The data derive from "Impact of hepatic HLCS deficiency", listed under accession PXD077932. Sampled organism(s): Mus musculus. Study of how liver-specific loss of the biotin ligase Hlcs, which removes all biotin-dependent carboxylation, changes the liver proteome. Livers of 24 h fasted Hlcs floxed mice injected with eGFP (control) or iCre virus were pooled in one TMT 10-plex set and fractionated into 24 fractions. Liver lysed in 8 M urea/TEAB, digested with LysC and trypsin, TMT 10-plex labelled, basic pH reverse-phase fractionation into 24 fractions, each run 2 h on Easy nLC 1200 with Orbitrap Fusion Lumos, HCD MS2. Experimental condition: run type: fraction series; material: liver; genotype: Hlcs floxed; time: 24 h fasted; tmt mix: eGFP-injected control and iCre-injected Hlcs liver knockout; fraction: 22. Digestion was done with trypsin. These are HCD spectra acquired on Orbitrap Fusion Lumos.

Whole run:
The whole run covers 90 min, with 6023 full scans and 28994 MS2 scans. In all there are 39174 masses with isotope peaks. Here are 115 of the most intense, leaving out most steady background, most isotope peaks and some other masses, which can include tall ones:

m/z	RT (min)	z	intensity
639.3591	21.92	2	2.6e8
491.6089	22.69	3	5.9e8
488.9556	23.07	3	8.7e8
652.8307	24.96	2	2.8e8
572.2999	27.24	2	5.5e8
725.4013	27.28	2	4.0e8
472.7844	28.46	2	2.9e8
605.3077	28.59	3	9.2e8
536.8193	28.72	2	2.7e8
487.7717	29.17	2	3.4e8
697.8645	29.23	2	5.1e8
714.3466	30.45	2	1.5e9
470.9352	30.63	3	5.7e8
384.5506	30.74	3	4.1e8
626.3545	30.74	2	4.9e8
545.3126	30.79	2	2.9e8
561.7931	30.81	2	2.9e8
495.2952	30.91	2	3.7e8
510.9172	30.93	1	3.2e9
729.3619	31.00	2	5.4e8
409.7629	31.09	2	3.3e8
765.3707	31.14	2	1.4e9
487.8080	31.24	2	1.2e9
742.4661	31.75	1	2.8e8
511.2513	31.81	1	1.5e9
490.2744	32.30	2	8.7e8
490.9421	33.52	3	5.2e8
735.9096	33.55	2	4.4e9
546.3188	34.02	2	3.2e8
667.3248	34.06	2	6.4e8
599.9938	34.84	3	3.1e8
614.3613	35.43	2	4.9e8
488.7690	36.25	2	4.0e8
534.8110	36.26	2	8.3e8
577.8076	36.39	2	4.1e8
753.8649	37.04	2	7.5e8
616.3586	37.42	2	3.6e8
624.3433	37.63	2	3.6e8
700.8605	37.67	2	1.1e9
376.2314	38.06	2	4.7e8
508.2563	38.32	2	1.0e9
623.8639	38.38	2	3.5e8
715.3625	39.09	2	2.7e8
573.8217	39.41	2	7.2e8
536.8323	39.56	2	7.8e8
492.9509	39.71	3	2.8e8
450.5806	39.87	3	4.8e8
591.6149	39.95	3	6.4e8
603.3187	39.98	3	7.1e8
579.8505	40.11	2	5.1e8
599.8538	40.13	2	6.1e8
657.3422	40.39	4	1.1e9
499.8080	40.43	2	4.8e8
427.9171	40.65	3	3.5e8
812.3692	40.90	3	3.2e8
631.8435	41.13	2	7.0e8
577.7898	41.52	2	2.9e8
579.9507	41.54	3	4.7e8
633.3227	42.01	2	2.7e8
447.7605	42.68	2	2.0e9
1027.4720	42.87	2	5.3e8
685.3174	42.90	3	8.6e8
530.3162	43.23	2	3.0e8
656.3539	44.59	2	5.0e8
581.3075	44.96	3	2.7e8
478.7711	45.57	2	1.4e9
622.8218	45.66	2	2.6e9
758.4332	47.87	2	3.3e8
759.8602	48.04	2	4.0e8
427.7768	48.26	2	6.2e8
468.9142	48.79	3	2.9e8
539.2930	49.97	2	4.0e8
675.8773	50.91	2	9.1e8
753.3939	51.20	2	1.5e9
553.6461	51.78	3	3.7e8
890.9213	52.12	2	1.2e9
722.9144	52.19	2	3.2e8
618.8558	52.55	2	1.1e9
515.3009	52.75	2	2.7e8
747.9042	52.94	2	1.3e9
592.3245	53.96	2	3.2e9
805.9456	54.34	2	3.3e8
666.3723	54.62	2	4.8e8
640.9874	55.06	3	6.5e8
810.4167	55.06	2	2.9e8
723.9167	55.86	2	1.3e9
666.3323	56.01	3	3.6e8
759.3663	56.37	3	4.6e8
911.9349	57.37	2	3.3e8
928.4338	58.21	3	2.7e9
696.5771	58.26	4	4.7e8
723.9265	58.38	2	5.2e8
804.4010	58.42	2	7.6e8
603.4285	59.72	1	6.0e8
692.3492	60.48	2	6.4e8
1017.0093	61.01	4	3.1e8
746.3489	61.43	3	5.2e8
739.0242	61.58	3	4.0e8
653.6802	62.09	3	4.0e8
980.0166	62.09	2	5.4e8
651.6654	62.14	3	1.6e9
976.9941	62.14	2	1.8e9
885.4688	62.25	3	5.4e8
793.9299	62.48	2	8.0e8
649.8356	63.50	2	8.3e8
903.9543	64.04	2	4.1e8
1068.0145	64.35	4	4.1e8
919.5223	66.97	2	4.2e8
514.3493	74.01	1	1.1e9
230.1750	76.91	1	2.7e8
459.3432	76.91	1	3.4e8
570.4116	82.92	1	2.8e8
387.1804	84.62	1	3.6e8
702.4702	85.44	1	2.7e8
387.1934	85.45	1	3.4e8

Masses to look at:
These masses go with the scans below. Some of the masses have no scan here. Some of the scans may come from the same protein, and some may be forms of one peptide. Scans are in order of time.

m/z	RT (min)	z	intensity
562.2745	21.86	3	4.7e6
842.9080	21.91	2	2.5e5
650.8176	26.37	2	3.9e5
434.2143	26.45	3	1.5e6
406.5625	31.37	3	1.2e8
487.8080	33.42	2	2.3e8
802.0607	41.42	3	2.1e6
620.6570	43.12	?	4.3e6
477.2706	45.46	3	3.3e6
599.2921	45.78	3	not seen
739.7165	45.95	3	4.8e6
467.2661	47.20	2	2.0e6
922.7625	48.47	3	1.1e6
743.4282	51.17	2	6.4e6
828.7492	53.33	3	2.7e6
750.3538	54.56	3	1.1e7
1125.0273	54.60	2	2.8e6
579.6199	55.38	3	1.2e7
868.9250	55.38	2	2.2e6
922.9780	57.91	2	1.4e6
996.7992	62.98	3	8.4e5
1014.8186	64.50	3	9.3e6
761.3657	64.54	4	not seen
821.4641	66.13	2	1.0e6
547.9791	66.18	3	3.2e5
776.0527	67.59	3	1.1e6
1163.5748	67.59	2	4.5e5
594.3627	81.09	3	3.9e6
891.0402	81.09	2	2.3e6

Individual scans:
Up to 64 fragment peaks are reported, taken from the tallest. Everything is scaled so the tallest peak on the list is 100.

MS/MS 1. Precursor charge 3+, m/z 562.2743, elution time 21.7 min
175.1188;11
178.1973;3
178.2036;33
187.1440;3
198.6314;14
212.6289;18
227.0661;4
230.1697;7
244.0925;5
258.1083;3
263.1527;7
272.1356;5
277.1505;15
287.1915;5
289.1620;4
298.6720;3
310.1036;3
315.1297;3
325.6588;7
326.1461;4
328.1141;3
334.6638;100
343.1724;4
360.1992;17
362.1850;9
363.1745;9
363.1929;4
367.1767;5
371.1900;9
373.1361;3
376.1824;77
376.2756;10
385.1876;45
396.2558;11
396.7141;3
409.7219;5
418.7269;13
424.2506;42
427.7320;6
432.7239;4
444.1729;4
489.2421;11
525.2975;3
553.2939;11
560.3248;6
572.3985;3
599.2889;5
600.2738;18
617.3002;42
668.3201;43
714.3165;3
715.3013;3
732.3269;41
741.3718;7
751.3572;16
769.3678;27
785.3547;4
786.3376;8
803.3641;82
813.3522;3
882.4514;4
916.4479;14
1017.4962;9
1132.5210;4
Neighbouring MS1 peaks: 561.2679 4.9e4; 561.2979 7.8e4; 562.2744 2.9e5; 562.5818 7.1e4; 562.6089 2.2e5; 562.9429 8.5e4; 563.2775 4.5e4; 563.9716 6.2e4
Sequence: (+229.16)-GHEDTIADQEANR
Probability correct: 99%
Close rivals: none close
Source protein: Serum amyloid A-1 protein (Saa1, P05366)
Assignments:
175.1188 → y1+ +R
289.1620 → y2+ +N
360.1992 → y3+ +A
489.2421 → y4+ +E
617.3002 → y5+ +Q
732.3269 → y6+ +D
803.3641 → y7+ +A
916.4479 → y8+ +I
1017.4962 → y9+ +T
1132.5210 → y10+ +D
287.1915 → b1+ +(+229.16)-G
424.2506 → b2+ +H
212.6289 → b2++
553.2939 → b3+ +E
277.1505 → b3++
668.3201 → b4+ +D
334.6638 → b4++
769.3678 → b5+ +T
385.1876 → b5++
882.4514 → b6+ +I
272.1356 → y2-NH3+
343.1724 → y3-NH3+
599.2889 → y5-H2O+
600.2738 → y5-NH3+
714.3165 → y6-H2O+
715.3013 → y6-NH3+
785.3547 → y7-H2O+
786.3376 → y7-NH3+
325.6588 → b4-H2O++
751.3572 → b5-H2O+
376.1824 → b5-H2O++
432.7239 → b6-H2O++
396.2558 → a2+
525.2975 → a3+
741.3718 → a5+
244.0925 → internal DQ
258.1083 → internal QE
315.1297 → internal ADQ
373.1361 → internal DQE
444.1729 → internal ADQE
230.1697 → intact tag

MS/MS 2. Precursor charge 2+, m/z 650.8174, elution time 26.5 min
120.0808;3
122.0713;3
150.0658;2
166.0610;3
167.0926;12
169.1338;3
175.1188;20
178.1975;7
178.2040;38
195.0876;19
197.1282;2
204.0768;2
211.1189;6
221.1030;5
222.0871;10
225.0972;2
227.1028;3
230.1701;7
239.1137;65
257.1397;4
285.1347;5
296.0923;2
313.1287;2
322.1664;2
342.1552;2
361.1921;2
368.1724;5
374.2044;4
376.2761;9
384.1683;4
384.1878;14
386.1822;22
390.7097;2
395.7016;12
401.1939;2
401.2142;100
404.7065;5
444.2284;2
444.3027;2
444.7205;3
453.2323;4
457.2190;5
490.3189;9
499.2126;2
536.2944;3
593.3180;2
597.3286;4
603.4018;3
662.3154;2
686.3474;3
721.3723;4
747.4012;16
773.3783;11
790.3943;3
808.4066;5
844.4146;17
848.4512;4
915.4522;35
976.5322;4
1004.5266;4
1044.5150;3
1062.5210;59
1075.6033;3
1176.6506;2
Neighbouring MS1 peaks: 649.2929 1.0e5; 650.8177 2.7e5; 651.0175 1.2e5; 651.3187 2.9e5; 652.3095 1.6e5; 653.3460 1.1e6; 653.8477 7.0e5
Sequence: THFAASVADPER
Probability correct: 99%
Close rivals: none close
Source protein: Acyl-CoA synthetase short-chain family member 3, mitochondrial (Acss3, Q14DH7)
Assignments:
175.1188 → y1+ +R
401.2142 → y3+ +PE
686.3474 → y6+ +VAD
773.3783 → y7+ +S
844.4146 → y8+ +A
915.4522 → y9+ +A
1062.5210 → y10+ +F
239.1137 → b2+ +TH
386.1822 → b3+ +F
457.2190 → b4+ +A
384.1878 → y3-NH3+
499.2126 → y4-NH3+
1044.5150 → y10-H2O+
221.1030 → b2-H2O+
368.1724 → b3-H2O+
211.1189 → a2+
227.1028 → internal PE
257.1397 → internal HF-CO
285.1347 → internal HF
120.0808 → immonium F

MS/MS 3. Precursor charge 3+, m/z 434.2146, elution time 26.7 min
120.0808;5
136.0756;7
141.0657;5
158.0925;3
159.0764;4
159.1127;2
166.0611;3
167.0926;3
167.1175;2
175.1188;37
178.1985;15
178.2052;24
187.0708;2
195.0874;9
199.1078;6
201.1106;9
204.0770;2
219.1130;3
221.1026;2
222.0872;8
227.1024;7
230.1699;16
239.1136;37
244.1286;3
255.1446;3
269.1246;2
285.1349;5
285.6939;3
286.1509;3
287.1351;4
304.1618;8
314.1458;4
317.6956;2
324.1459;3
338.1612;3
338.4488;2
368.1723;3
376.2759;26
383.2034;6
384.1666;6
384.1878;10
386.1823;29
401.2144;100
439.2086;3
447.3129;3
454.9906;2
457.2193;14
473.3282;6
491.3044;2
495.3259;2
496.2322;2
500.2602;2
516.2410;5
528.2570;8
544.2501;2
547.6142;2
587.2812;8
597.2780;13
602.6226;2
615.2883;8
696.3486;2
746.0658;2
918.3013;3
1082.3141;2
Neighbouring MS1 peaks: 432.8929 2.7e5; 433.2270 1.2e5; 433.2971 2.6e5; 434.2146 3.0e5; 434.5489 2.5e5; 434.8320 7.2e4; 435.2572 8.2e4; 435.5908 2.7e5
The same neutral mass as scan 2, at another charge and at about the same time. Shared peaks include scan 2's b2+, b3+, b4+, y1+ and y3+.
Sequence: THFAASVADPER
Probability correct: 99%
Close rivals: none close
Source protein: Acyl-CoA synthetase short-chain family member 3, mitochondrial (Acss3, Q14DH7)
Assignments:
175.1188 → y1+ +R
304.1618 → y2+ +E
401.2144 → y3+ +P
201.1106 → y3++
516.2410 → y4+ +D
587.2812 → y5+ +A
239.1136 → b2+ +TH
386.1823 → b3+ +F
457.2193 → b4+ +A
528.2570 → b5+ +A
615.2883 → b6+ +S
158.0925 → y1-NH3+
286.1509 → y2-H2O+
287.1351 → y2-NH3+
383.2034 → y3-H2O+
384.1878 → y3-NH3+
285.1349 → y5-H2O++
221.1026 → b2-H2O+
368.1723 → b3-H2O+
439.2086 → b4-H2O+
597.2780 → b6-H2O+
696.3486 → b7-H2O+
500.2602 → a5+
141.0657 → internal AS-H2O
159.0764 → internal AS
187.0708 → internal AD
199.1078 → internal PE-CO
219.1130 → internal FA
227.1024 → internal PE
120.0808 → immonium F

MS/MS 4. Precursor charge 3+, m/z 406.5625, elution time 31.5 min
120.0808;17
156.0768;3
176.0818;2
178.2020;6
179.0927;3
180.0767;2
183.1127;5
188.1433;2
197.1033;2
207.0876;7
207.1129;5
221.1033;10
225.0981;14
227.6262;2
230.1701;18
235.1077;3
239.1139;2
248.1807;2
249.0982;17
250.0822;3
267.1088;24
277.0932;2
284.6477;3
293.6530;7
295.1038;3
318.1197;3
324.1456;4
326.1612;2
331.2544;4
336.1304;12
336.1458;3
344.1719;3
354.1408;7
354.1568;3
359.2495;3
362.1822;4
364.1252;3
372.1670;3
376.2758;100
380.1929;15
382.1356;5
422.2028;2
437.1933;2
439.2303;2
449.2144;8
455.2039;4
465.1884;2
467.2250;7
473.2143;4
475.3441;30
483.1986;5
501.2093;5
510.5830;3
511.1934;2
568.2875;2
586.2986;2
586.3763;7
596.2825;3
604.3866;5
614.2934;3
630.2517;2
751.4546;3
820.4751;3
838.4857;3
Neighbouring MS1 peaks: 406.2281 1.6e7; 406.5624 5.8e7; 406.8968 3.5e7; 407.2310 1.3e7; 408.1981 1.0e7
Sequence: IEHSFEVK(+229.16)
Probability correct: 99%
Close rivals: none close
Source protein: Pregnancy zone protein (Pzp, Q61838)
Assignments:
376.2758 → y1+ +K(+229.16)
475.3441 → y2+ +V
604.3866 → y3+ +E
751.4546 → y4+ +F
838.4857 → y5+ +S
380.1929 → b3+ +IEH
467.2250 → b4+ +S
614.2934 → b5+ +F
359.2495 → y1-NH3+
586.3763 → y3-H2O+
820.4751 → y5-H2O+
362.1822 → b3-H2O+
449.2144 → b4-H2O+
596.2825 → b5-H2O+
439.2303 → a4+
586.2986 → a5+
197.1033 → internal HS-CO
207.0876 → internal HS-H2O
207.1129 → internal SF-CO
225.0981 → internal HS
235.1077 → internal SF
239.1139 → internal EH-CO
249.0982 → internal EH-H2O
267.1088 → internal EH
336.1304 → internal EHS-H2O
354.1408 → internal EHS
354.1568 → internal HSF-H2O
372.1670 → internal HSF
501.2093 → internal EHSF
120.0808 → immonium F
230.1701 → intact tag

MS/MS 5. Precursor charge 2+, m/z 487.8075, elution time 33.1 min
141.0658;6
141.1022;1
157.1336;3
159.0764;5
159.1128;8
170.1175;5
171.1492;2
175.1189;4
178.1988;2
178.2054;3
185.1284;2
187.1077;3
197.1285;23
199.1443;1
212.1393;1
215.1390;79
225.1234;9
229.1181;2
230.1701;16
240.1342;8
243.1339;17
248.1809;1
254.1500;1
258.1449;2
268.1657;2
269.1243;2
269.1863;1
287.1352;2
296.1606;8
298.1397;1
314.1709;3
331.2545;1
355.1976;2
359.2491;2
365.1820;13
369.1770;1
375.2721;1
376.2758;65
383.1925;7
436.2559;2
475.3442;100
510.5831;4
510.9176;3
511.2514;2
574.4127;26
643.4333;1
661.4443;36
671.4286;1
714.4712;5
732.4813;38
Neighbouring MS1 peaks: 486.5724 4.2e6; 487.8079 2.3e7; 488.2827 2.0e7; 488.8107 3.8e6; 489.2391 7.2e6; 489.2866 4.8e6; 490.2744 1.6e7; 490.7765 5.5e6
Sequence: EIASVVK(+229.16)
Probability correct: 99%
Close rivals: none close
Source protein: Aspartate aminotransferase, mitochondrial (Got2, P05202)
Assignments:
376.2758 → y1+ +K(+229.16)
475.3442 → y2+ +V
574.4127 → y3+ +V
661.4443 → y4+ +S
732.4813 → y5+ +A
243.1339 → b2+ +EI
314.1709 → b3+ +A
359.2491 → y1-NH3+
643.4333 → y4-H2O+
714.4712 → y5-H2O+
225.1234 → b2-H2O+
296.1606 → b3-H2O+
383.1925 → b4-H2O+
215.1390 → a2+
141.0658 → internal AS-H2O
157.1336 → internal IA-CO
159.0764 → internal AS
159.1128 → internal SV-CO
171.1492 → internal VV-CO
185.1284 → internal IA
187.1077 → internal SV
199.1443 → internal VV
240.1342 → internal ASV-H2O
258.1449 → internal ASV
230.1701 → intact tag

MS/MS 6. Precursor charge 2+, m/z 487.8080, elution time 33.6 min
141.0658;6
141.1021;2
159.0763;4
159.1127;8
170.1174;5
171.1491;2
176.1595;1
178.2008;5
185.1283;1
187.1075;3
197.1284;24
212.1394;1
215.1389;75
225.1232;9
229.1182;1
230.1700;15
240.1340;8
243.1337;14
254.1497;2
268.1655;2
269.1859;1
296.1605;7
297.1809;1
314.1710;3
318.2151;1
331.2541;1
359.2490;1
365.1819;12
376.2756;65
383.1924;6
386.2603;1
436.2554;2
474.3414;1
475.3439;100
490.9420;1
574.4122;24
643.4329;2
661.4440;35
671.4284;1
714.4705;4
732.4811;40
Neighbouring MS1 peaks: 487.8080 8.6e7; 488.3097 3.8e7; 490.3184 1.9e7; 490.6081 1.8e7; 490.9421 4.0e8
Same precursor as scan 5. The peaks in common include that scan's b2+, b3+, y1+, y2+, y3+, y4+ and y5+.
Sequence: EIASVVK(+229.16)
Probability correct: 99%
Close rivals: none close
Source protein: Aspartate aminotransferase, mitochondrial (Got2, P05202)
Assignments:
376.2756 → y1+ +K(+229.16)
475.3439 → y2+ +V
574.4122 → y3+ +V
661.4440 → y4+ +S
732.4811 → y5+ +A
243.1337 → b2+ +EI
314.1710 → b3+ +A
359.2490 → y1-NH3+
643.4329 → y4-H2O+
714.4705 → y5-H2O+
225.1232 → b2-H2O+
296.1605 → b3-H2O+
383.1924 → b4-H2O+
215.1389 → a2+
141.0658 → internal AS-H2O
159.0763 → internal AS
159.1127 → internal SV-CO
185.1283 → internal IA
187.1075 → internal SV
230.1700 → intact tag

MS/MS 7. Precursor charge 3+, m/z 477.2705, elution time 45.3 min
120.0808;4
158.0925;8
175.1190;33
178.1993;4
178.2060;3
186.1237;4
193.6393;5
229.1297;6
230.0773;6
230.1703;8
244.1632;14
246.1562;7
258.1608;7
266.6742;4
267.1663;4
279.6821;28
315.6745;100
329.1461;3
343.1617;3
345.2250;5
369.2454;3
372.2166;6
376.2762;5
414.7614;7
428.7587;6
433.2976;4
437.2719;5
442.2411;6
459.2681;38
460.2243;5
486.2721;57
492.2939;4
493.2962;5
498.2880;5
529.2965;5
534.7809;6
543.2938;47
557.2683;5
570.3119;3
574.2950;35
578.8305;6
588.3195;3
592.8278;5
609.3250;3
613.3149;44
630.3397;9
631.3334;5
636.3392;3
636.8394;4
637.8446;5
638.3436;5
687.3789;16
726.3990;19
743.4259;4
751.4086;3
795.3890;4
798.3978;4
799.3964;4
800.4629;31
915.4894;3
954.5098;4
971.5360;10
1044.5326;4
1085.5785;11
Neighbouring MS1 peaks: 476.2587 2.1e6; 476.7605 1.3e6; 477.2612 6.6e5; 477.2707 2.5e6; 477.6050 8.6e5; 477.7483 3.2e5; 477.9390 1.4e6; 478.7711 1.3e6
Sequence: (+229.16)-STPDLLRDQR
Probability correct: 85%
Close rivals: (+229.16)-STPDLLDRQR (confidence 10%)
The peaks leave doubt about the order of one residue pair.
Source protein: Cingulin (Cgn, P59242)
Assignments, taking the likeliest candidate:
175.1190 → y1+ +R
574.2950 → y4+ +RDQ
687.3789 → y5+ +L
800.4629 → y6+ +L
915.4894 → y7+ +D
630.3397 → b4+
743.4259 → b5+ +L
158.0925 → y1-NH3+
557.2683 → y4-NH3+
498.2880 → b7-NH3++

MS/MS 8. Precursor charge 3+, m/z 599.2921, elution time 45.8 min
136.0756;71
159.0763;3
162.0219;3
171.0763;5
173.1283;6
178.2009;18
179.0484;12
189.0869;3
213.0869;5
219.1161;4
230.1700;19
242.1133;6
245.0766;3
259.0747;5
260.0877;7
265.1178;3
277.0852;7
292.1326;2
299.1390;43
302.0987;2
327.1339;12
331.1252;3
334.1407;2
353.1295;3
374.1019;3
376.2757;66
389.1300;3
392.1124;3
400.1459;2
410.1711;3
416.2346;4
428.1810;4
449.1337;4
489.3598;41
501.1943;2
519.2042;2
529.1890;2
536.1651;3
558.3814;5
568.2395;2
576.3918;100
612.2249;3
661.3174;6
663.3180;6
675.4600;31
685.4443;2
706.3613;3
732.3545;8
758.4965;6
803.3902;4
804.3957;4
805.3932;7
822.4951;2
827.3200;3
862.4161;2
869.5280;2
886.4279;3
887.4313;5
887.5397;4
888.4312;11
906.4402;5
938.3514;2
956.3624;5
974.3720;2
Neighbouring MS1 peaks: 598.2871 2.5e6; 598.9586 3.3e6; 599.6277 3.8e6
Sequence: YYTSASGDEM(+15.99)VSLK(+229.16)
Probability correct: 99%
Close rivals: none close
Source protein: Heat shock protein HSP 90-alpha (Hsp90aa1, P07901)
Assignments:
376.2757 → y1+ +K(+229.16)
489.3598 → y2+ +L
576.3918 → y3+ +S
675.4600 → y4+ +V
822.4951 → y5+ +M(+15.99)
327.1339 → b2+ +YY
428.1810 → b3+ +T
974.3720 → b9+
558.3814 → y3-H2O+
758.4965 → y5-CH4SO+
887.5397 → y6-CH4SO+
410.1711 → b3-H2O+
568.2395 → b5-H2O+
827.3200 → b8-H2O+
956.3624 → b9-H2O+
299.1390 → a2+
159.0763 → internal SA
171.0763 → internal TS-H2O
189.0869 → internal TS
245.0766 → internal DE
259.0747 → internal EM(+15.99)-H2O
260.0877 → internal SGD
265.1178 → internal YT
277.0852 → internal EM(+15.99)
302.0987 → internal GDE
331.1252 → internal ASGD
334.1407 → internal M(+15.99)VS
374.1019 → internal DEM(+15.99)-H2O
389.1300 → internal SGDE
392.1124 → internal DEM(+15.99)
449.1337 → internal GDEM(+15.99)
136.0756 → immonium Y
230.1700 → intact tag

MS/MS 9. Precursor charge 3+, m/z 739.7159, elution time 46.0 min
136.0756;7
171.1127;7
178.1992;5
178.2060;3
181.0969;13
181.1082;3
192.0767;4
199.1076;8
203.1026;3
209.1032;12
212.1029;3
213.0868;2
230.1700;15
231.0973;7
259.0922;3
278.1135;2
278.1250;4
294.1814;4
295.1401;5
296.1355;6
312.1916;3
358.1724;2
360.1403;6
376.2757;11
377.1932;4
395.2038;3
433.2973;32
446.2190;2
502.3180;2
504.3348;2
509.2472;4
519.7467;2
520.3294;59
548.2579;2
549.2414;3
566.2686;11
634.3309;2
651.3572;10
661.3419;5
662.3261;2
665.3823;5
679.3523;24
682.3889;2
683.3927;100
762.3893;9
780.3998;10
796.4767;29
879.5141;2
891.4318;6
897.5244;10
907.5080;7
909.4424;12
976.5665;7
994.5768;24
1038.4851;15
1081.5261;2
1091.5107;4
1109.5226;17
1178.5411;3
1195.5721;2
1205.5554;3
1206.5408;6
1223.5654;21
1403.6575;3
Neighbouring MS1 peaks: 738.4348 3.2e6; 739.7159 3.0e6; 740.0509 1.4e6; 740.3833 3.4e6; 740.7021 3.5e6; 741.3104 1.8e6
Sequence: AHSVNGITEEANPTIYSGK(+229.16)
Probability correct: 99%
Close rivals: none close
Source protein: Cold shock domain-containing protein E1 (Csde1, Q91W50)
Assignments:
376.2757 → y1+ +K(+229.16)
433.2973 → y2+ +G
520.3294 → y3+ +S
683.3927 → y4+ +Y
796.4767 → y5+ +I
897.5244 → y6+ +T
994.5768 → y7+ +P
209.1032 → b2+ +AH
296.1355 → b3+ +S
395.2038 → b4+ +V
509.2472 → b5+ +N
566.2686 → b6+ +G
679.3523 → b7+ +I
780.3998 → b8+ +T
909.4424 → b9+ +E
1038.4851 → b10+ +E
519.7467 → b10++
1109.5226 → b11+ +A
1223.5654 → b12+ +N
502.3180 → y3-H2O+
665.3823 → y4-H2O+
879.5141 → y6-H2O+
976.5665 → y7-H2O+
278.1250 → b3-H2O+
377.1932 → b4-H2O+
548.2579 → b6-H2O+
549.2414 → b6-NH3+
661.3419 → b7-H2O+
662.3261 → b7-NH3+
762.3893 → b8-H2O+
891.4318 → b9-H2O+
446.2190 → b9-H2O++
1091.5107 → b11-H2O+
1205.5554 → b12-H2O+
1206.5408 → b12-NH3+
1403.6575 → b14-H2O+
181.1082 → a2+
651.3572 → a7+
1081.5261 → a11+
1195.5721 → a12+
171.1127 → internal GI
181.0969 → internal PT-H2O
199.1076 → internal PT
203.1026 → internal TE-CO
212.1029 → internal NP
213.0868 → internal TE-H2O
231.0973 → internal TE
259.0922 → internal EE
294.1814 → internal PTI-H2O
312.1916 → internal PTI
358.1724 → internal SVNG
360.1403 → internal TEE
136.0756 → immonium Y
230.1700 → intact tag

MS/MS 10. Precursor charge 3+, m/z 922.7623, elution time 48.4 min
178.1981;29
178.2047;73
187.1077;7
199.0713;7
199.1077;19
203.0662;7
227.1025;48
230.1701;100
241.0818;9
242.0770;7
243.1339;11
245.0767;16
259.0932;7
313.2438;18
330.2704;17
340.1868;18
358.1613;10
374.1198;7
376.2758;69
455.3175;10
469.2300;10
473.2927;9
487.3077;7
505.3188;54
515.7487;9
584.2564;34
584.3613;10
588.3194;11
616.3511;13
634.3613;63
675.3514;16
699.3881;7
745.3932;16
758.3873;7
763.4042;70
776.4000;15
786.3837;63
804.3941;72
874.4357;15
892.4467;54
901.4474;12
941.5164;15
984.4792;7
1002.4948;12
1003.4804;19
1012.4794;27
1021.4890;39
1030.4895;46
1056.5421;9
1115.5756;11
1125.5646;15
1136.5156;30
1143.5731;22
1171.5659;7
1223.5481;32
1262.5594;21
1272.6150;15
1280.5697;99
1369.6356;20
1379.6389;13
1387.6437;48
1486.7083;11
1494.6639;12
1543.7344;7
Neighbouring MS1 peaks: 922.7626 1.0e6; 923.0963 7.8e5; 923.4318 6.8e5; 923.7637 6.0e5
Sequence: ESDDK(+229.16)PEIEDVGSDEEEEEK(+229.16)
Probability correct: 99%
Close rivals: none close
Source protein: Heat shock protein HSP 90-alpha (Hsp90aa1, P07901)
Assignments:
376.2758 → y1+ +K(+229.16)
505.3188 → y2+ +E
634.3613 → y3+ +E
763.4042 → y4+ +E
892.4467 → y5+ +E
1021.4890 → y6+ +E
1136.5156 → y7+ +D
1223.5481 → y8+ +S
1280.5697 → y9+ +G
1379.6389 → y10+ +V
1494.6639 → y11+ +D
804.3941 → b5+
901.4474 → b6+ +P
1030.4895 → b7+ +E
515.7487 → b7++
1143.5731 → b8+ +I
1272.6150 → b9+ +E
1387.6437 → b10+ +D
1486.7083 → b11+ +V
1543.7344 → b12+ +G
487.3077 → y2-H2O+
616.3511 → y3-H2O+
745.3932 → y4-H2O+
874.4357 → y5-H2O+
1003.4804 → y6-H2O+
1262.5594 → y9-H2O+
199.0713 → b2-H2O+
786.3837 → b5-H2O+
1012.4794 → b7-H2O+
1125.5646 → b8-H2O+
1369.6356 → b10-H2O+
776.4000 → a5+
1002.4948 → a7+
1115.5756 → a8+
199.1077 → internal PE-CO
203.0662 → internal SD
227.1025 → internal PE
241.0818 → internal EE-H2O
243.1339 → internal EI
245.0767 → internal ED
259.0932 → internal EE
340.1868 → internal PEI
358.1613 → internal IED
374.1198 → internal DEE
455.3175 → internal K(+229.16)P
469.2300 → internal PEIE
473.2927 → internal DK(+229.16)
584.2564 → internal PEIED
584.3613 → internal K(+229.16)PE
588.3194 → internal DDK(+229.16)
675.3514 → internal SDDK(+229.16)
699.3881 → internal DK(+229.16)PE
230.1701 → intact tag

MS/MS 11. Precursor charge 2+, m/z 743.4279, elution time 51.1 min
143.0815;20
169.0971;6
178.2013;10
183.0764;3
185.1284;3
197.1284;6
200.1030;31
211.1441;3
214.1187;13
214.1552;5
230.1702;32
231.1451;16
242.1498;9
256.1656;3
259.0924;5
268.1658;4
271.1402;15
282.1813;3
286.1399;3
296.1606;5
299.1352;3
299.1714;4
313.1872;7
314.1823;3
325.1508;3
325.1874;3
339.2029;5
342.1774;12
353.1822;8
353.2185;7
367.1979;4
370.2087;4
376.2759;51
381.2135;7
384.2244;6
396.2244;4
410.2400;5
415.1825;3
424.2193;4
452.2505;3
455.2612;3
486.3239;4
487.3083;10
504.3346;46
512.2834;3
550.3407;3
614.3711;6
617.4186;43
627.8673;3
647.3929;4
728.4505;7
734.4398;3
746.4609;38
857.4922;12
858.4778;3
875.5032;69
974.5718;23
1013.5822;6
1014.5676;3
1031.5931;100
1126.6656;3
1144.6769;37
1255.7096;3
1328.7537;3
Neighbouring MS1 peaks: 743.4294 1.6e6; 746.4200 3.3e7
Sequence: AAAQLGVEELQK(+229.16)
Probability correct: 99%
Close rivals: none close
Source protein: Golgin subfamily A member 2 (Golga2, Q921M4)
Assignments:
376.2759 → y1+ +K(+229.16)
504.3346 → y2+ +Q
617.4186 → y3+ +L
746.4609 → y4+ +E
875.5032 → y5+ +E
974.5718 → y6+ +V
1031.5931 → y7+ +G
1144.6769 → y8+ +L
143.0815 → b2+ +AA
214.1187 → b3+ +A
342.1774 → b4+ +Q
455.2612 → b5+ +L
512.2834 → b6+ +G
486.3239 → y2-H2O+
487.3083 → y2-NH3+
728.4505 → y4-H2O+
857.4922 → y5-H2O+
858.4778 → y5-NH3+
1013.5822 → y7-H2O+
1014.5676 → y7-NH3+
1126.6656 → y8-H2O+
1255.7096 → y9-NH3+
627.8673 → y9-H2O++
325.1508 → b4-NH3+
314.1823 → a4+
200.1030 → internal AQ
214.1552 → internal QL-CO
242.1498 → internal QL
259.0924 → internal EE
271.1402 → internal AAQ
286.1399 → internal GVE
299.1714 → internal QLG
313.1872 → internal AQL
370.2087 → internal AQLG
384.2244 → internal AAQL
415.1825 → internal GVEE
230.1702 → intact tag

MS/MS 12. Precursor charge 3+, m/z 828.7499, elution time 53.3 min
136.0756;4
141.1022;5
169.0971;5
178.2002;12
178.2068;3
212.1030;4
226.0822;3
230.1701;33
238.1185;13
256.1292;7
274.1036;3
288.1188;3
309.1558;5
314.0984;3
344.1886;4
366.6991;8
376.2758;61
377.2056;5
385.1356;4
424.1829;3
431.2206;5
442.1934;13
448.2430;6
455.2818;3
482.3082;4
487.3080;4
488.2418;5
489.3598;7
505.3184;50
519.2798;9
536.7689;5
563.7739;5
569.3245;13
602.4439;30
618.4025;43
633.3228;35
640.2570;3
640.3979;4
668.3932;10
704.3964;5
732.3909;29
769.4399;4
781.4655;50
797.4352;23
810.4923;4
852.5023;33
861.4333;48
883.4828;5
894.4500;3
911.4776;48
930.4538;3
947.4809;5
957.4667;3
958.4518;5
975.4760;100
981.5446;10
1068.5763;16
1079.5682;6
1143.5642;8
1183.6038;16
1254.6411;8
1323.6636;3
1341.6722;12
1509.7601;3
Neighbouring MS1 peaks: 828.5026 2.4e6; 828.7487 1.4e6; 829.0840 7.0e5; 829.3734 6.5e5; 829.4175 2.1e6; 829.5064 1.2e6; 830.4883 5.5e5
Sequence: (+229.16)-M(+15.99)AANVENPASADSEAYIEK(+229.16)
Probability correct: 99%
Close rivals: none close
Source protein: Kinesin family member 13B (Kif13b, A0A286YCV9)
Assignments:
376.2758 → y1+ +K(+229.16)
505.3184 → y2+ +E
618.4025 → y3+ +I
781.4655 → y4+ +Y
852.5023 → y5+ +A
981.5446 → y6+ +E
1068.5763 → y7+ +S
1183.6038 → y8+ +D
1254.6411 → y9+ +A
1341.6722 → y10+ +S
1509.7601 → y12+ +PA
377.2056 → b1+ +(+229.16)-M(+15.99)
448.2430 → b2+ +A
519.2798 → b3+ +A
633.3228 → b4+ +N
732.3909 → b5+ +V
861.4333 → b6+ +E
975.4760 → b7+ +N
1143.5642 → b9+ +PA
487.3080 → y2-H2O+
1323.6636 → y10-H2O+
455.2818 → b3-CH4SO+
569.3245 → b4-CH4SO+
668.3932 → b5-CH4SO+
797.4352 → b6-CH4SO+
911.4776 → b7-CH4SO+
957.4667 → b7-H2O+
958.4518 → b7-NH3+
1079.5682 → b9-CH4SO+
704.3964 → a5+
947.4809 → a7+
141.1022 → internal PA-CO
169.0971 → internal PA
212.1030 → internal NP
238.1185 → internal PAS-H2O
256.1292 → internal PAS
274.1036 → internal SAD
288.1188 → internal SEA
442.1934 → internal PASAD
136.0756 → immonium Y
230.1701 → intact tag

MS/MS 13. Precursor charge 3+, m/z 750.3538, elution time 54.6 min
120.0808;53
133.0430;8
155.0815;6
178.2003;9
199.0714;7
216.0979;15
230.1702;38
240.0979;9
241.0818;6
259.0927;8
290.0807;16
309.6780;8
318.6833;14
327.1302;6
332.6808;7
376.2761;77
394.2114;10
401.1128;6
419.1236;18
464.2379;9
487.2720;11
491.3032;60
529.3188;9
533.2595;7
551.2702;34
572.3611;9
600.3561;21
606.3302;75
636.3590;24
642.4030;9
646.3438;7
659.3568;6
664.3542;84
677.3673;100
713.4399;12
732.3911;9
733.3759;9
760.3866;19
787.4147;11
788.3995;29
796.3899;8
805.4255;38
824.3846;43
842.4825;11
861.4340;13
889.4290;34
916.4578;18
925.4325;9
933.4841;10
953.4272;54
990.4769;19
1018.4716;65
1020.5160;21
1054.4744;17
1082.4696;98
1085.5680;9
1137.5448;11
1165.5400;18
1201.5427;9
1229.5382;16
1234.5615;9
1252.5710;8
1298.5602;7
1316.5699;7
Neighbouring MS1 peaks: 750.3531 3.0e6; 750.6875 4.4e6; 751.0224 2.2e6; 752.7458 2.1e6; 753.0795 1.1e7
Sequence: (+229.16)-SM(+15.99)SIC(+57.02)EEFSQQADDK(+229.16)
Probability correct: 99%
Close rivals: none close
Source protein: Pregnancy zone protein (Pzp, Q61838)
Assignments:
376.2761 → y1+ +K(+229.16)
491.3032 → y2+ +D
606.3302 → y3+ +D
677.3673 → y4+ +A
805.4255 → y5+ +Q
933.4841 → y6+ +Q
1020.5160 → y7+ +S
464.2379 → b2+ +(+229.16)-SM(+15.99)
551.2702 → b3+ +S
664.3542 → b4+ +I
824.3846 → b5+ +C(+57.02)
953.4272 → b6+ +E
1082.4696 → b7+ +E
1229.5382 → b8+ +F
1316.5699 → b9+ +S
659.3568 → y4-H2O+
787.4147 → y5-H2O+
788.3995 → y5-NH3+
394.2114 → y5-H2O++
916.4578 → y6-NH3+
487.2720 → b3-CH4SO+
533.2595 → b3-H2O+
600.3561 → b4-CH4SO+
646.3438 → b4-H2O+
760.3866 → b5-CH4SO+
889.4290 → b6-CH4SO+
1018.4716 → b7-CH4SO+
1165.5400 → b8-CH4SO+
1252.5710 → b9-CH4SO+
1298.5602 → b9-H2O+
636.3590 → a4+
796.3899 → a5+
925.4325 → a6+
1054.4744 → a7+
1201.5427 → a8+
216.0979 → internal SQ
241.0818 → internal EE-H2O
259.0927 → internal EE
290.0807 → internal C(+57.02)E
401.1128 → internal C(+57.02)EE-H2O
419.1236 → internal C(+57.02)EE
120.0808 → immonium F
133.0430 → immonium C(cam)
230.1702 → intact tag

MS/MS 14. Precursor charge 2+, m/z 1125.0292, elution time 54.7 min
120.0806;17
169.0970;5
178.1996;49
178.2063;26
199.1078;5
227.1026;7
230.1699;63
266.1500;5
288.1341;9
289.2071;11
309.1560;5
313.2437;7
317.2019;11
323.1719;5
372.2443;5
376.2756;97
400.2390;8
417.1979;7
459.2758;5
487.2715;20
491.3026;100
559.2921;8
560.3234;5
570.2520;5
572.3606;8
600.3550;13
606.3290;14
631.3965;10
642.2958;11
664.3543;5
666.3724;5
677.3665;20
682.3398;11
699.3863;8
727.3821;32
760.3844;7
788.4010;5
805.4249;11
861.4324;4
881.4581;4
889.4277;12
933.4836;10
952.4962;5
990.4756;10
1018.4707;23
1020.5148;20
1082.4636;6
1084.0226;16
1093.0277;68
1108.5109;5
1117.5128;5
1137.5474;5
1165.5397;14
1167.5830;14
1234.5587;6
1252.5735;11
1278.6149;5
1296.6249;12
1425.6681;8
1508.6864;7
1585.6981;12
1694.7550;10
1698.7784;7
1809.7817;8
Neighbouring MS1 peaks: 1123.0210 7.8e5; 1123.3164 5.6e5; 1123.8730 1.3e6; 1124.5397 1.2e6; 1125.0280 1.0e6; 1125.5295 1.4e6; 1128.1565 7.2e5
The same neutral mass as scan 13, in a different charge state and at about the same time. Recurring here: scan 13's b7+, y1+, y2+, y3+, y4+, y5+, y6+ and y7+.
Sequence: (+229.16)-SM(+15.99)SIC(+57.02)EEFSQQADDK(+229.16)
Probability correct: 99%
Close rivals: none close
Source protein: Pregnancy zone protein (Pzp, Q61838)
Assignments:
376.2756 → y1+ +K(+229.16)
491.3026 → y2+ +D
606.3290 → y3+ +D
677.3665 → y4+ +A
805.4249 → y5+ +Q
933.4836 → y6+ +Q
1020.5148 → y7+ +S
1167.5830 → y8+ +F
1296.6249 → y9+ +E
1425.6681 → y10+ +E
1585.6981 → y11+ +C(+57.02)
1698.7784 → y12+ +I
317.2019 → b1+ +(+229.16)-S
664.3543 → b4+ +M(+15.99)SI
1082.4636 → b7+ +C(+57.02)EE
788.4010 → y5-NH3+
1278.6149 → y9-H2O+
400.2390 → b2-CH4SO+
487.2715 → b3-CH4SO+
600.3550 → b4-CH4SO+
760.3844 → b5-CH4SO+
889.4277 → b6-CH4SO+
1018.4707 → b7-CH4SO+
1165.5397 → b8-CH4SO+
1252.5735 → b9-CH4SO+
1508.6864 → b11-CH4SO+
1694.7550 → b13-CH4SO+
1809.7817 → b14-CH4SO+
289.2071 → a1+
1093.0277 → parent-CH4SO++
120.0806 → immonium F
230.1699 → intact tag

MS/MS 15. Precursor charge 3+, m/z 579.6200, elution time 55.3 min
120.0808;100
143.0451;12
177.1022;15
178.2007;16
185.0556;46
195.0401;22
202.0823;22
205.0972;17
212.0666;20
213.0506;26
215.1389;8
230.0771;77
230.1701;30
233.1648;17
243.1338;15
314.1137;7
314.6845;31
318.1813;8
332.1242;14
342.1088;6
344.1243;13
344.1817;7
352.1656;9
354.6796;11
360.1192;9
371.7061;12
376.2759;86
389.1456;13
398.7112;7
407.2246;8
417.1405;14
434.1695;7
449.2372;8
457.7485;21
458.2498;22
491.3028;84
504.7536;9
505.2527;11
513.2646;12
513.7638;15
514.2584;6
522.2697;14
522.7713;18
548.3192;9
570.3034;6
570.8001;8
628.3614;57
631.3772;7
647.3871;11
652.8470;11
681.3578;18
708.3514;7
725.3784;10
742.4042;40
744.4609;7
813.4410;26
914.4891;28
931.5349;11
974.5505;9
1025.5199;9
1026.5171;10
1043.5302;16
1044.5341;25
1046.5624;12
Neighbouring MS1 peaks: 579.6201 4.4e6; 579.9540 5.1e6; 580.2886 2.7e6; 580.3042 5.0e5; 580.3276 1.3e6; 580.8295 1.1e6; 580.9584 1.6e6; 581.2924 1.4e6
Sequence: DNFGFIETANHDK(+229.16)
Probability correct: 99%
Close rivals: none close
Source protein: Cold shock domain-containing protein E1 (Csde1, Q91W50)
Assignments:
376.2759 → y1+ +K(+229.16)
491.3028 → y2+ +D
628.3614 → y3+ +H
314.6845 → y3++
742.4042 → y4+ +N
371.7061 → y4++
813.4410 → y5+ +A
407.2246 → y5++
914.4891 → y6+ +T
457.7485 → y6++
1043.5302 → y7+ +E
522.2697 → y7++
230.0771 → b2+ +DN
434.1695 → b4+ +FG
725.3784 → y4-NH3+
398.7112 → y5-NH3++
449.2372 → y6-NH3++
1025.5199 → y7-H2O+
513.2646 → y7-H2O++
570.3034 → y8-NH3++
212.0666 → b2-H2O+
213.0506 → b2-NH3+
360.1192 → b3-NH3+
417.1405 → b4-NH3+
202.0823 → a2+
177.1022 → internal FG-CO
205.0972 → internal FG
215.1389 → internal IE-CO
243.1338 → internal IE
318.1813 → internal GFI
344.1817 → internal IET
352.1656 → internal FGF
120.0808 → immonium F
230.1701 → intact tag
458.2498 → y6++ M+1
513.7638 → y7-H2O++ M+1
522.7713 → y7++ M+1
570.8001 → y8-NH3++ M+1
1026.5171 → y7-H2O+ M+1

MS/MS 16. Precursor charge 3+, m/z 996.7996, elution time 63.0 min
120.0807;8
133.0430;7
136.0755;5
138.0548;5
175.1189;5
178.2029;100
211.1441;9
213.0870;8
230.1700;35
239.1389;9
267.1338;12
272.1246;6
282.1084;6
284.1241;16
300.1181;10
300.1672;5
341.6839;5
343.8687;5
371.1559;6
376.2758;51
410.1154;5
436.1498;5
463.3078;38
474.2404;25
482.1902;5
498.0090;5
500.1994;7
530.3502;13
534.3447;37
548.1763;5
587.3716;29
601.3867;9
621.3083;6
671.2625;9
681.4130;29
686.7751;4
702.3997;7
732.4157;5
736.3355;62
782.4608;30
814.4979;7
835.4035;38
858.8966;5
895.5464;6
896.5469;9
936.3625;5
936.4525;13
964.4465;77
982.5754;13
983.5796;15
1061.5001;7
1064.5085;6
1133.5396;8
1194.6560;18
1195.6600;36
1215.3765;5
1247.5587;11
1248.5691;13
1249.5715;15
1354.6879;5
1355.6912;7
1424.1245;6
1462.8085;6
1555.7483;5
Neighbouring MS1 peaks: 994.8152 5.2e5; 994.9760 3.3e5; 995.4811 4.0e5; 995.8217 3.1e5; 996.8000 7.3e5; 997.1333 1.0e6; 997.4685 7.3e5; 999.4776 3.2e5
Sequence: (+229.16)-EDFDVEPADSEGNC(+57.02)PDSLTFASK(+229.16)
Probability correct: 99%
Close rivals: none close
Source protein: Complement C1s-1 subcomponent (C1s1, Q8CG14)
Assignments:
376.2758 → y1+ +K(+229.16)
463.3078 → y2+ +S
534.3447 → y3+ +A
681.4130 → y4+ +F
782.4608 → y5+ +T
895.5464 → y6+ +L
982.5754 → y7+ +S
1194.6560 → y9+ +PD
1354.6879 → y10+ +C(+57.02)
474.2404 → b2+ +(+229.16)-ED
621.3083 → b3+ +F
736.3355 → b4+ +D
835.4035 → b5+ +V
964.4465 → b6+ +E
1061.5001 → b7+ +P
1247.5587 → b9+ +AD
1249.5715 → y21-NH3++
936.4525 → a6+
213.0870 → internal PD
282.1084 → internal PDS-H2O
284.1241 → internal PAD
300.1181 → internal PDS
371.1559 → internal PADS
500.1994 → internal PADSE
120.0807 → immonium F
133.0430 → immonium C(cam)
230.1700 → intact tag
983.5796 → y7+ M+1
1248.5691 → b9+ M+1
1355.6912 → y10+ M+1

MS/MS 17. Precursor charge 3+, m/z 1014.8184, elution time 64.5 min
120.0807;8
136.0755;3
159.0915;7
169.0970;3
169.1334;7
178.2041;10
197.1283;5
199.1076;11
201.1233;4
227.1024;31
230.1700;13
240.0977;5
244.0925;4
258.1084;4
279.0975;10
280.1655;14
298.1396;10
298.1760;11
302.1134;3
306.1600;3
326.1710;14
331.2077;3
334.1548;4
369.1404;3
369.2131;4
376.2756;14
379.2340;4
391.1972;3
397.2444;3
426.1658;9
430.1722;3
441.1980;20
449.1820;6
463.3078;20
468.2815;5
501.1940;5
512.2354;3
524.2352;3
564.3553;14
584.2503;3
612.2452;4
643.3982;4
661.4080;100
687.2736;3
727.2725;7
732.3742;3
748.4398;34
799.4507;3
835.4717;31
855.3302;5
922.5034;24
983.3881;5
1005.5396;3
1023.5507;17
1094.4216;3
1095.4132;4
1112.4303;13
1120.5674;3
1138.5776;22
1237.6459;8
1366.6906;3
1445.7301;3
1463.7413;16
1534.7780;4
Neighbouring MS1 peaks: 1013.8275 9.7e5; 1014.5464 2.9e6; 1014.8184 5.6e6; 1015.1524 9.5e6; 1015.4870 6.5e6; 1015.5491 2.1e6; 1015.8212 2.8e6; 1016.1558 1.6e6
Sequence: YDFWDQQEPVTVAPEVDTSSSPTSK(+229.16)
Probability correct: 99%
Close rivals: none close
Source protein: Kinesin family member 13B (Kif13b, A0A286YCV9)
Assignments:
376.2756 → y1+ +K(+229.16)
463.3078 → y2+ +S
564.3553 → y3+ +T
661.4080 → y4+ +P
331.2077 → y4++
748.4398 → y5+ +S
835.4717 → y6+ +S
922.5034 → y7+ +S
1023.5507 → y8+ +T
1138.5776 → y9+ +D
1237.6459 → y10+ +V
1366.6906 → y11+ +E
1463.7413 → y12+ +P
732.3742 → y12++
1534.7780 → y13+ +A
279.0975 → b2+ +YD
426.1658 → b3+ +F
612.2452 → b4+ +W
727.2725 → b5+ +D
855.3302 → b6+ +Q
983.3881 → b7+ +Q
1112.4303 → b8+ +E
643.3982 → y4-H2O+
1005.5396 → y8-H2O+
1120.5674 → y9-H2O+
1445.7301 → y12-H2O+
1094.4216 → b8-H2O+
1095.4132 → b8-NH3+
584.2503 → a4+
169.0970 → internal AP
169.1334 → internal PV-CO
197.1283 → internal PV
199.1076 → internal PT
201.1233 → internal VT
227.1024 → internal EP
240.0977 → internal QE-H2O
244.0925 → internal DQ
258.1084 → internal QE
280.1655 → internal PVT-H2O
298.1396 → internal APE
298.1760 → internal PVT
302.1134 → internal WD
306.1600 → internal FW-CO
326.1710 → internal EPV
334.1548 → internal FW
369.2131 → internal TVAP
397.2444 → internal PVTV
430.1722 → internal WDQ
441.1980 → internal PEVD
449.1820 → internal DFW
468.2815 → internal PVTVA
501.1940 → internal DQQE
120.0807 → immonium F
136.0755 → immonium Y
159.0915 → immonium W
230.1700 → intact tag

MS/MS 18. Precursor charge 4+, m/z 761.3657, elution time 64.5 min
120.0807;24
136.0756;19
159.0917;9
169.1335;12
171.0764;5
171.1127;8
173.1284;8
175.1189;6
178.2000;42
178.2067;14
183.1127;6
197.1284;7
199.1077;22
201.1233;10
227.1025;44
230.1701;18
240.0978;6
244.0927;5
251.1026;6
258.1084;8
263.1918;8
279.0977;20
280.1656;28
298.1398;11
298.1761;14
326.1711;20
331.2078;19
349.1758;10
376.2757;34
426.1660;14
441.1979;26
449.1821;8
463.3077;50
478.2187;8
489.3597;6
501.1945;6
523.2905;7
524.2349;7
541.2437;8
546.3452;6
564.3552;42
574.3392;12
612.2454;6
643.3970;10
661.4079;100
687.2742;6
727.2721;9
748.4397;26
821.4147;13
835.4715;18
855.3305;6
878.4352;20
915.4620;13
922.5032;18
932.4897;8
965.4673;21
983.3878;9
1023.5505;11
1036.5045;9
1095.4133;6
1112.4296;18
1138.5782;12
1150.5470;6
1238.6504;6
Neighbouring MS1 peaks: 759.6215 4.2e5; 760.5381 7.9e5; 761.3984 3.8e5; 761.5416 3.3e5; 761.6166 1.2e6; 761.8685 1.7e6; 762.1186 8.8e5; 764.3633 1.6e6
The same neutral mass as scan 17, at another charge and at about the same time. Shared peaks include scan 17's y3+, y4+, y4++, y5+, y6+, y7+, y8+ and y9+.
Sequence: YDFWDQQEPVTVAPEVDTSSSPTSK(+229.16)
Probability correct: 99%
Close rivals: none close
Source protein: Kinesin family member 13B (Kif13b, A0A286YCV9)
Assignments:
376.2757 → y1+ +K(+229.16)
463.3077 → y2+ +S
564.3552 → y3+ +T
661.4079 → y4+ +P
331.2078 → y4++
748.4397 → y5+ +S
835.4715 → y6+ +S
922.5032 → y7+ +S
1023.5505 → y8+ +T
1138.5782 → y9+ +D
279.0977 → b2+ +YD
426.1660 → b3+ +F
612.2454 → b4+ +W
727.2721 → b5+ +D
855.3305 → b6+ +Q
983.3878 → b7+ +Q
1112.4296 → b8+ +E
546.3452 → y3-H2O+
643.3970 → y4-H2O+
1095.4133 → b8-NH3+
251.1026 → a2+
169.1335 → internal PV-CO
171.1127 → internal VA
173.1284 → internal VT-CO
183.1127 → internal VT-H2O
197.1284 → internal PV
199.1077 → internal PT
201.1233 → internal VT
227.1025 → internal EP
240.0978 → internal QE-H2O
244.0927 → internal DQ
258.1084 → internal QE
280.1656 → internal PVT-H2O
298.1398 → internal APE
298.1761 → internal PVT
326.1711 → internal EPV
441.1979 → internal PEVD
449.1821 → internal DFW
501.1945 → internal DQQE
120.0807 → immonium F
136.0756 → immonium Y
159.0917 → immonium W
230.1701 → intact tag

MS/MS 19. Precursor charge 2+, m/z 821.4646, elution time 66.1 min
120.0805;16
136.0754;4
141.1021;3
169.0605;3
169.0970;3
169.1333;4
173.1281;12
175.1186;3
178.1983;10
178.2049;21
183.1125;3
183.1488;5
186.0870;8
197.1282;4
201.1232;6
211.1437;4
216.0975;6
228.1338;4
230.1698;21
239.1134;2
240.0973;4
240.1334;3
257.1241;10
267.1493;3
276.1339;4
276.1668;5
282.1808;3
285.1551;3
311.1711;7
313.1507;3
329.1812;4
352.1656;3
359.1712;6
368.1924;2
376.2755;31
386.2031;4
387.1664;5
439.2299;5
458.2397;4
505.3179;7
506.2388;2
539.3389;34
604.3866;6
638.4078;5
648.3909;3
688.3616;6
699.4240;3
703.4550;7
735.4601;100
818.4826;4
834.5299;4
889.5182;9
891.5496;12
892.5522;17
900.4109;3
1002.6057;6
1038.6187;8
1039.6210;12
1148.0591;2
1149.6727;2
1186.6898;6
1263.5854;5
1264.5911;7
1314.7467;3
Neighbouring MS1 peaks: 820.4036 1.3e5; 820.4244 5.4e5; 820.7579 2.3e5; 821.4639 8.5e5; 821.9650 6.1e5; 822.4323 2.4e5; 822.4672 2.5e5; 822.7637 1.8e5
Sequence: TVQGAFFGVPVYK(+229.16)
Probability correct: 99%
Close rivals: none close
Source protein: Pregnancy zone protein (Pzp, Q61838)
Assignments:
376.2755 → y1+ +K(+229.16)
539.3389 → y2+ +Y
638.4078 → y3+ +V
735.4601 → y4+ +P
834.5299 → y5+ +V
891.5496 → y6+ +G
1038.6187 → y7+ +F
201.1232 → b2+ +TV
329.1812 → b3+ +Q
386.2031 → b4+ +G
183.1125 → b2-H2O+
311.1711 → b3-H2O+
368.1924 → b4-H2O+
439.2299 → b5-H2O+
173.1281 → a2+
169.1333 → internal VP-CO
186.0870 → internal QG
197.1282 → internal VP
228.1338 → internal VQ
257.1241 → internal QGA
276.1339 → internal GAF
285.1551 → internal VQG
352.1656 → internal FFG
120.0805 → immonium F
136.0754 → immonium Y
230.1698 → intact tag

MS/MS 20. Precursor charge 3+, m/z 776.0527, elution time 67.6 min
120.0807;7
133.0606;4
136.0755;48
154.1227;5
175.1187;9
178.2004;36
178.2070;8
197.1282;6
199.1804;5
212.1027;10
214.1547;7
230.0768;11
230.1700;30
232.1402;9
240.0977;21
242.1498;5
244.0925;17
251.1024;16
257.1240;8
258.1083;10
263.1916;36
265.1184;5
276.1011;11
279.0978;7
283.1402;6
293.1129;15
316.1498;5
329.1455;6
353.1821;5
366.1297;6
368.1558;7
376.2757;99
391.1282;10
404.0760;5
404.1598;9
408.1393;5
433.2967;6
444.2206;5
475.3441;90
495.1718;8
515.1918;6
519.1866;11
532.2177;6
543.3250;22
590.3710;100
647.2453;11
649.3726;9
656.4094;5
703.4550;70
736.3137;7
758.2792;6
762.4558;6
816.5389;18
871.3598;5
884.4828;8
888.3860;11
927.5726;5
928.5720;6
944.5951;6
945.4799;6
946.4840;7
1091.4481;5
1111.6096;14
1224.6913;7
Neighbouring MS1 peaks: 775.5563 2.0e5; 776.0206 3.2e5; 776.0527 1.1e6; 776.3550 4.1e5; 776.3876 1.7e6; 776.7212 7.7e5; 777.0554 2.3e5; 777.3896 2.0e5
Sequence: DQM(+15.99)QQQLSDYEQLLDVK(+229.16)
Probability correct: 99%
Close rivals: none close
Source protein: Lamin-B1 (Lmnb1, P14733)
Assignments:
376.2757 → y1+ +K(+229.16)
475.3441 → y2+ +V
590.3710 → y3+ +D
703.4550 → y4+ +L
816.5389 → y5+ +L
944.5951 → y6+ +Q
244.0925 → b2+ +DQ
391.1282 → b3+ +M(+15.99)
519.1866 → b4+ +Q
647.2453 → b5+ +Q
888.3860 → b7+ +QL
927.5726 → y6-NH3+
758.2792 → b6-NH3+
871.3598 → b7-NH3+
214.1547 → internal QL-CO
240.0977 → internal EQ-H2O
242.1498 → internal QL
251.1024 → internal DY-CO
257.1240 → internal QQ
258.1083 → internal EQ
265.1184 → internal YE-CO
276.1011 → internal QM(+15.99)
279.0978 → internal DY
293.1129 → internal YE
316.1498 → internal LSD
366.1297 → internal SDY
404.1598 → internal QM(+15.99)Q
408.1393 → internal DYE
495.1718 → internal SDYE
532.2177 → internal QM(+15.99)QQ
136.0755 → immonium Y
230.1700 → intact tag

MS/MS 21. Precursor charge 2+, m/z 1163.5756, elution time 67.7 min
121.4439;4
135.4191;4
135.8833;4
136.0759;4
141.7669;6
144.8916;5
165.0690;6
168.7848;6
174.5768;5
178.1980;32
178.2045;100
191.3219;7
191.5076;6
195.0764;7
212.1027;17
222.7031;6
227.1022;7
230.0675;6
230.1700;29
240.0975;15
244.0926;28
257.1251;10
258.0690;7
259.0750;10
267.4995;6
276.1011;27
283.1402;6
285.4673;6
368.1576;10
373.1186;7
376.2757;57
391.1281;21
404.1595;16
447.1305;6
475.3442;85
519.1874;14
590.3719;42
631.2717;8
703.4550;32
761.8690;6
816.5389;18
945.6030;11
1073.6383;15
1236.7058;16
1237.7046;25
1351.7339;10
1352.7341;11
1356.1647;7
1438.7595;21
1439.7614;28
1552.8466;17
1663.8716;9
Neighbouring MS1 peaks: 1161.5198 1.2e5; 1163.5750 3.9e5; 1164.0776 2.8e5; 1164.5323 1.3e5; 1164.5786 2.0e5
The same neutral mass as scan 20, in a different charge state and at about the same time. The peaks in common include that scan's b2+, b3+, b4+, y1+, y2+, y3+, y4+ and y5+.
Sequence: DQM(+15.99)QQQLSDYEQLLDVK(+229.16)
Probability correct: 99%
Close rivals: none close
Source protein: Lamin-B1 (Lmnb1, P14733)
Assignments:
376.2757 → y1+ +K(+229.16)
475.3442 → y2+ +V
590.3719 → y3+ +D
703.4550 → y4+ +L
816.5389 → y5+ +L
1073.6383 → y7+ +EQ
1236.7058 → y8+ +Y
1351.7339 → y9+ +D
1438.7595 → y10+ +S
244.0926 → b2+ +DQ
391.1281 → b3+ +M(+15.99)
519.1874 → b4+ +Q
373.1186 → b3-H2O+
257.1251 → internal QQ
276.1011 → internal QM(+15.99)
404.1595 → internal QM(+15.99)Q
136.0759 → immonium Y
230.1700 → intact tag
1352.7341 → y9+ M+1
1439.7614 → y10+ M+1

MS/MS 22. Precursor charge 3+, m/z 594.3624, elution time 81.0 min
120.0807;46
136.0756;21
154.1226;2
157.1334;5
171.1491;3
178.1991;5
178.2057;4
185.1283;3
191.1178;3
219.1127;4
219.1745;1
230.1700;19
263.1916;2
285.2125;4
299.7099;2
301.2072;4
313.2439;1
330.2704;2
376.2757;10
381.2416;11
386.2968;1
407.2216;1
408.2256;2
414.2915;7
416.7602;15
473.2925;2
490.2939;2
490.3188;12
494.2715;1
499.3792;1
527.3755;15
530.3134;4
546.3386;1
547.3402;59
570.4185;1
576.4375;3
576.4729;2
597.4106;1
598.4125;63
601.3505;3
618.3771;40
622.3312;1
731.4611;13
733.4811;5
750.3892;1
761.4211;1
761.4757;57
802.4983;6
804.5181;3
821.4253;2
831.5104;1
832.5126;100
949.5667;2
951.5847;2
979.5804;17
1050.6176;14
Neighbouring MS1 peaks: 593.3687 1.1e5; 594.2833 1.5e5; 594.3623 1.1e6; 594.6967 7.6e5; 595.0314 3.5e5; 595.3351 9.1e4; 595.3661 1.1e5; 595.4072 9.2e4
Sequence: (+229.16)-ALLAYAFALAGNK(+229.16)
Probability correct: 99%
Close rivals: none close
Source protein: Pregnancy zone protein (Pzp, Q61838)
Assignments:
376.2757 → y1+ +K(+229.16)
490.3188 → y2+ +N
547.3402 → y3+ +G
618.3771 → y4+ +A
731.4611 → y5+ +L
802.4983 → y6+ +A
949.5667 → y7+ +F
301.2072 → b1+ +(+229.16)-A
414.2915 → b2+ +L
527.3755 → b3+ +L
598.4125 → b4+ +A
761.4757 → b5+ +Y
832.5126 → b6+ +A
979.5804 → b7+ +F
1050.6176 → b8+ +A
473.2925 → y2-NH3+
530.3134 → y3-NH3+
601.3505 → y4-NH3+
386.2968 → a2+
499.3792 → a3+
570.4185 → a4+
733.4811 → a5+
804.5181 → a6+
951.5847 → a7+
157.1334 → internal LA-CO
185.1283 → internal LA
191.1178 → internal AF-CO
219.1127 → internal AF
120.0807 → immonium F
136.0756 → immonium Y
230.1700 → intact tag

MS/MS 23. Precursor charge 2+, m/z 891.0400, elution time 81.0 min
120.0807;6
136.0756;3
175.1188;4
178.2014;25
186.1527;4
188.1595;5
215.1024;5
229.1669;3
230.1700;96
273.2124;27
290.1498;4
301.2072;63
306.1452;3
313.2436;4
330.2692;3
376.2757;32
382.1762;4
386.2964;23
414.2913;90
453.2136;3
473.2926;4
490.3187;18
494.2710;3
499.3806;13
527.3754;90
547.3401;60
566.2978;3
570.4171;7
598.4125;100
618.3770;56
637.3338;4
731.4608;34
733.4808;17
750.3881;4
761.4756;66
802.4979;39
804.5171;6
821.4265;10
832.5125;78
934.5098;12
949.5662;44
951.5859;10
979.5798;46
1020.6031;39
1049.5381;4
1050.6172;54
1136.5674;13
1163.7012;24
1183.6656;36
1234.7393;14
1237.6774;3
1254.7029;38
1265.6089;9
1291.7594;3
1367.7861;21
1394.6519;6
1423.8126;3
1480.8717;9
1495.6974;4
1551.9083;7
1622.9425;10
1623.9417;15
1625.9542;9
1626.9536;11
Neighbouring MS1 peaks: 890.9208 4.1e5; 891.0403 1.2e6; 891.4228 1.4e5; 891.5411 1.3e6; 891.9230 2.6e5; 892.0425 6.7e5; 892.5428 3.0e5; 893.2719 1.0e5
Same neutral mass as scan 22, at another charge and at about the same time. Recurring here: that scan's b8+, y1+, y2+, y3+, y4+, y5+, y6+ and y7+.
Sequence: (+229.16)-ALLAYAFALAGNK(+229.16)
Probability correct: 99%
Close rivals: none close
Source protein: Pregnancy zone protein (Pzp, Q61838)
Assignments:
376.2757 → y1+ +K(+229.16)
490.3187 → y2+ +N
547.3401 → y3+ +G
618.3770 → y4+ +A
731.4608 → y5+ +L
802.4979 → y6+ +A
949.5662 → y7+ +F
1020.6031 → y8+ +A
1183.6656 → y9+ +Y
1254.7029 → y10+ +A
1367.7861 → y11+ +L
1480.8717 → y12+ +L
301.2072 → b1+ +(+229.16)-A
414.2913 → b2+ +L
527.3754 → b3+ +L
598.4125 → b4+ +A
761.4756 → b5+ +Y
832.5125 → b6+ +A
979.5798 → b7+ +F
1050.6172 → b8+ +A
1163.7012 → b9+ +L
1234.7393 → b10+ +A
1291.7594 → b11+ +G
473.2926 → y2-NH3+
1237.6774 → y10-NH3+
273.2124 → a1+
386.2964 → a2+
499.3806 → a3+
570.4171 → a4+
733.4808 → a5+
804.5171 → a6+
951.5859 → a7+
290.1498 → internal AFA
306.1452 → internal AYA
382.1762 → internal YAF
453.2136 → internal AYAF
120.0807 → immonium F
136.0756 → immonium Y
230.1700 → intact tag

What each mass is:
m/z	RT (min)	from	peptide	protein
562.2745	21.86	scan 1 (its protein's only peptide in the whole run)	(+229.16)-GHEDTIADQEANR	Saa1 (rests on one peptide)
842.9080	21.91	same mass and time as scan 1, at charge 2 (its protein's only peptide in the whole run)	(+229.16)-GHEDTIADQEANR	Saa1 (rests on one peptide)
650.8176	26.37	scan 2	THFAASVADPER	Acss3
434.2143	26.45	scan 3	THFAASVADPER	Acss3
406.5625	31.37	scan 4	IEHSFEVK(+229.16)	Pzp
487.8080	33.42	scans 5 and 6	EIASVVK(+229.16)	Got2
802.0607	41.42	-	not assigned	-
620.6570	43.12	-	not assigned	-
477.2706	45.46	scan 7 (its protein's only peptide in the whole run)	(+229.16)-STPDLLRDQR	Cgn (rests on one peptide)
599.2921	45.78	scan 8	YYTSASGDEM(+15.99)VSLK(+229.16)	Hsp90aa1
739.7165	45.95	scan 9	AHSVNGITEEANPTIYSGK(+229.16)	Csde1
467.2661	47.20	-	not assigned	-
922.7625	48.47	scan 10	ESDDK(+229.16)PEIEDVGSDEEEEEK(+229.16)	Hsp90aa1
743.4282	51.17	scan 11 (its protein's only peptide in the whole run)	AAAQLGVEELQK(+229.16)	Golga2 (rests on one peptide)
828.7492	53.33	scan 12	(+229.16)-M(+15.99)AANVENPASADSEAYIEK(+229.16)	Kif13b
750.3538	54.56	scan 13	(+229.16)-SM(+15.99)SIC(+57.02)EEFSQQADDK(+229.16)	Pzp
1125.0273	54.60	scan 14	(+229.16)-SM(+15.99)SIC(+57.02)EEFSQQADDK(+229.16)	Pzp
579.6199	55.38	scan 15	DNFGFIETANHDK(+229.16)	Csde1
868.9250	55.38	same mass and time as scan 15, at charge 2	DNFGFIETANHDK(+229.16)	Csde1
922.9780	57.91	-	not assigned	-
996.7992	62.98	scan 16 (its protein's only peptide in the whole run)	(+229.16)-EDFDVEPADSEGNC(+57.02)PDSLTFASK(+229.16)	C1s1 (rests on one peptide)
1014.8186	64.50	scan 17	YDFWDQQEPVTVAPEVDTSSSPTSK(+229.16)	Kif13b
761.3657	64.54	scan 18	YDFWDQQEPVTVAPEVDTSSSPTSK(+229.16)	Kif13b
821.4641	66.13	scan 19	TVQGAFFGVPVYK(+229.16)	Pzp
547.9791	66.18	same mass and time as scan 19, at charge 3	TVQGAFFGVPVYK(+229.16)	Pzp
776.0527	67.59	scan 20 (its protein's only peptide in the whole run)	DQM(+15.99)QQQLSDYEQLLDVK(+229.16)	Lmnb1 (rests on one peptide)
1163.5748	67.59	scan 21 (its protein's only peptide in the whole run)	DQM(+15.99)QQQLSDYEQLLDVK(+229.16)	Lmnb1 (rests on one peptide)
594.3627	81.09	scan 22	(+229.16)-ALLAYAFALAGNK(+229.16)	Pzp
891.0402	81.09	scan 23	(+229.16)-ALLAYAFALAGNK(+229.16)	Pzp

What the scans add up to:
- Scans 4, 13, 14, 19, 22 and 23: 4 peptides of Pregnancy zone protein (Pzp, Q61838). These scans cover residues 213-220, 282-296, 625-637 and 1160-1172 of its 1495 residues.
- Scans 8 and 10: 2 peptides of Heat shock protein HSP 90-alpha (Hsp90aa1, P07901). These scans cover residues 251-270 and 466-479 of its 733 residues.
- Scans 9 and 15: 2 peptides of Cold shock domain-containing protein E1 (Csde1, Q91W50). These scans cover residues 528-540 and 582-600 of its 798 residues.
- Scans 12, 17 and 18: 2 peptides of Kinesin family member 13B (Kif13b, A0A286YCV9). These scans cover residues 892-916 and 1323-1341 of its 1847 residues.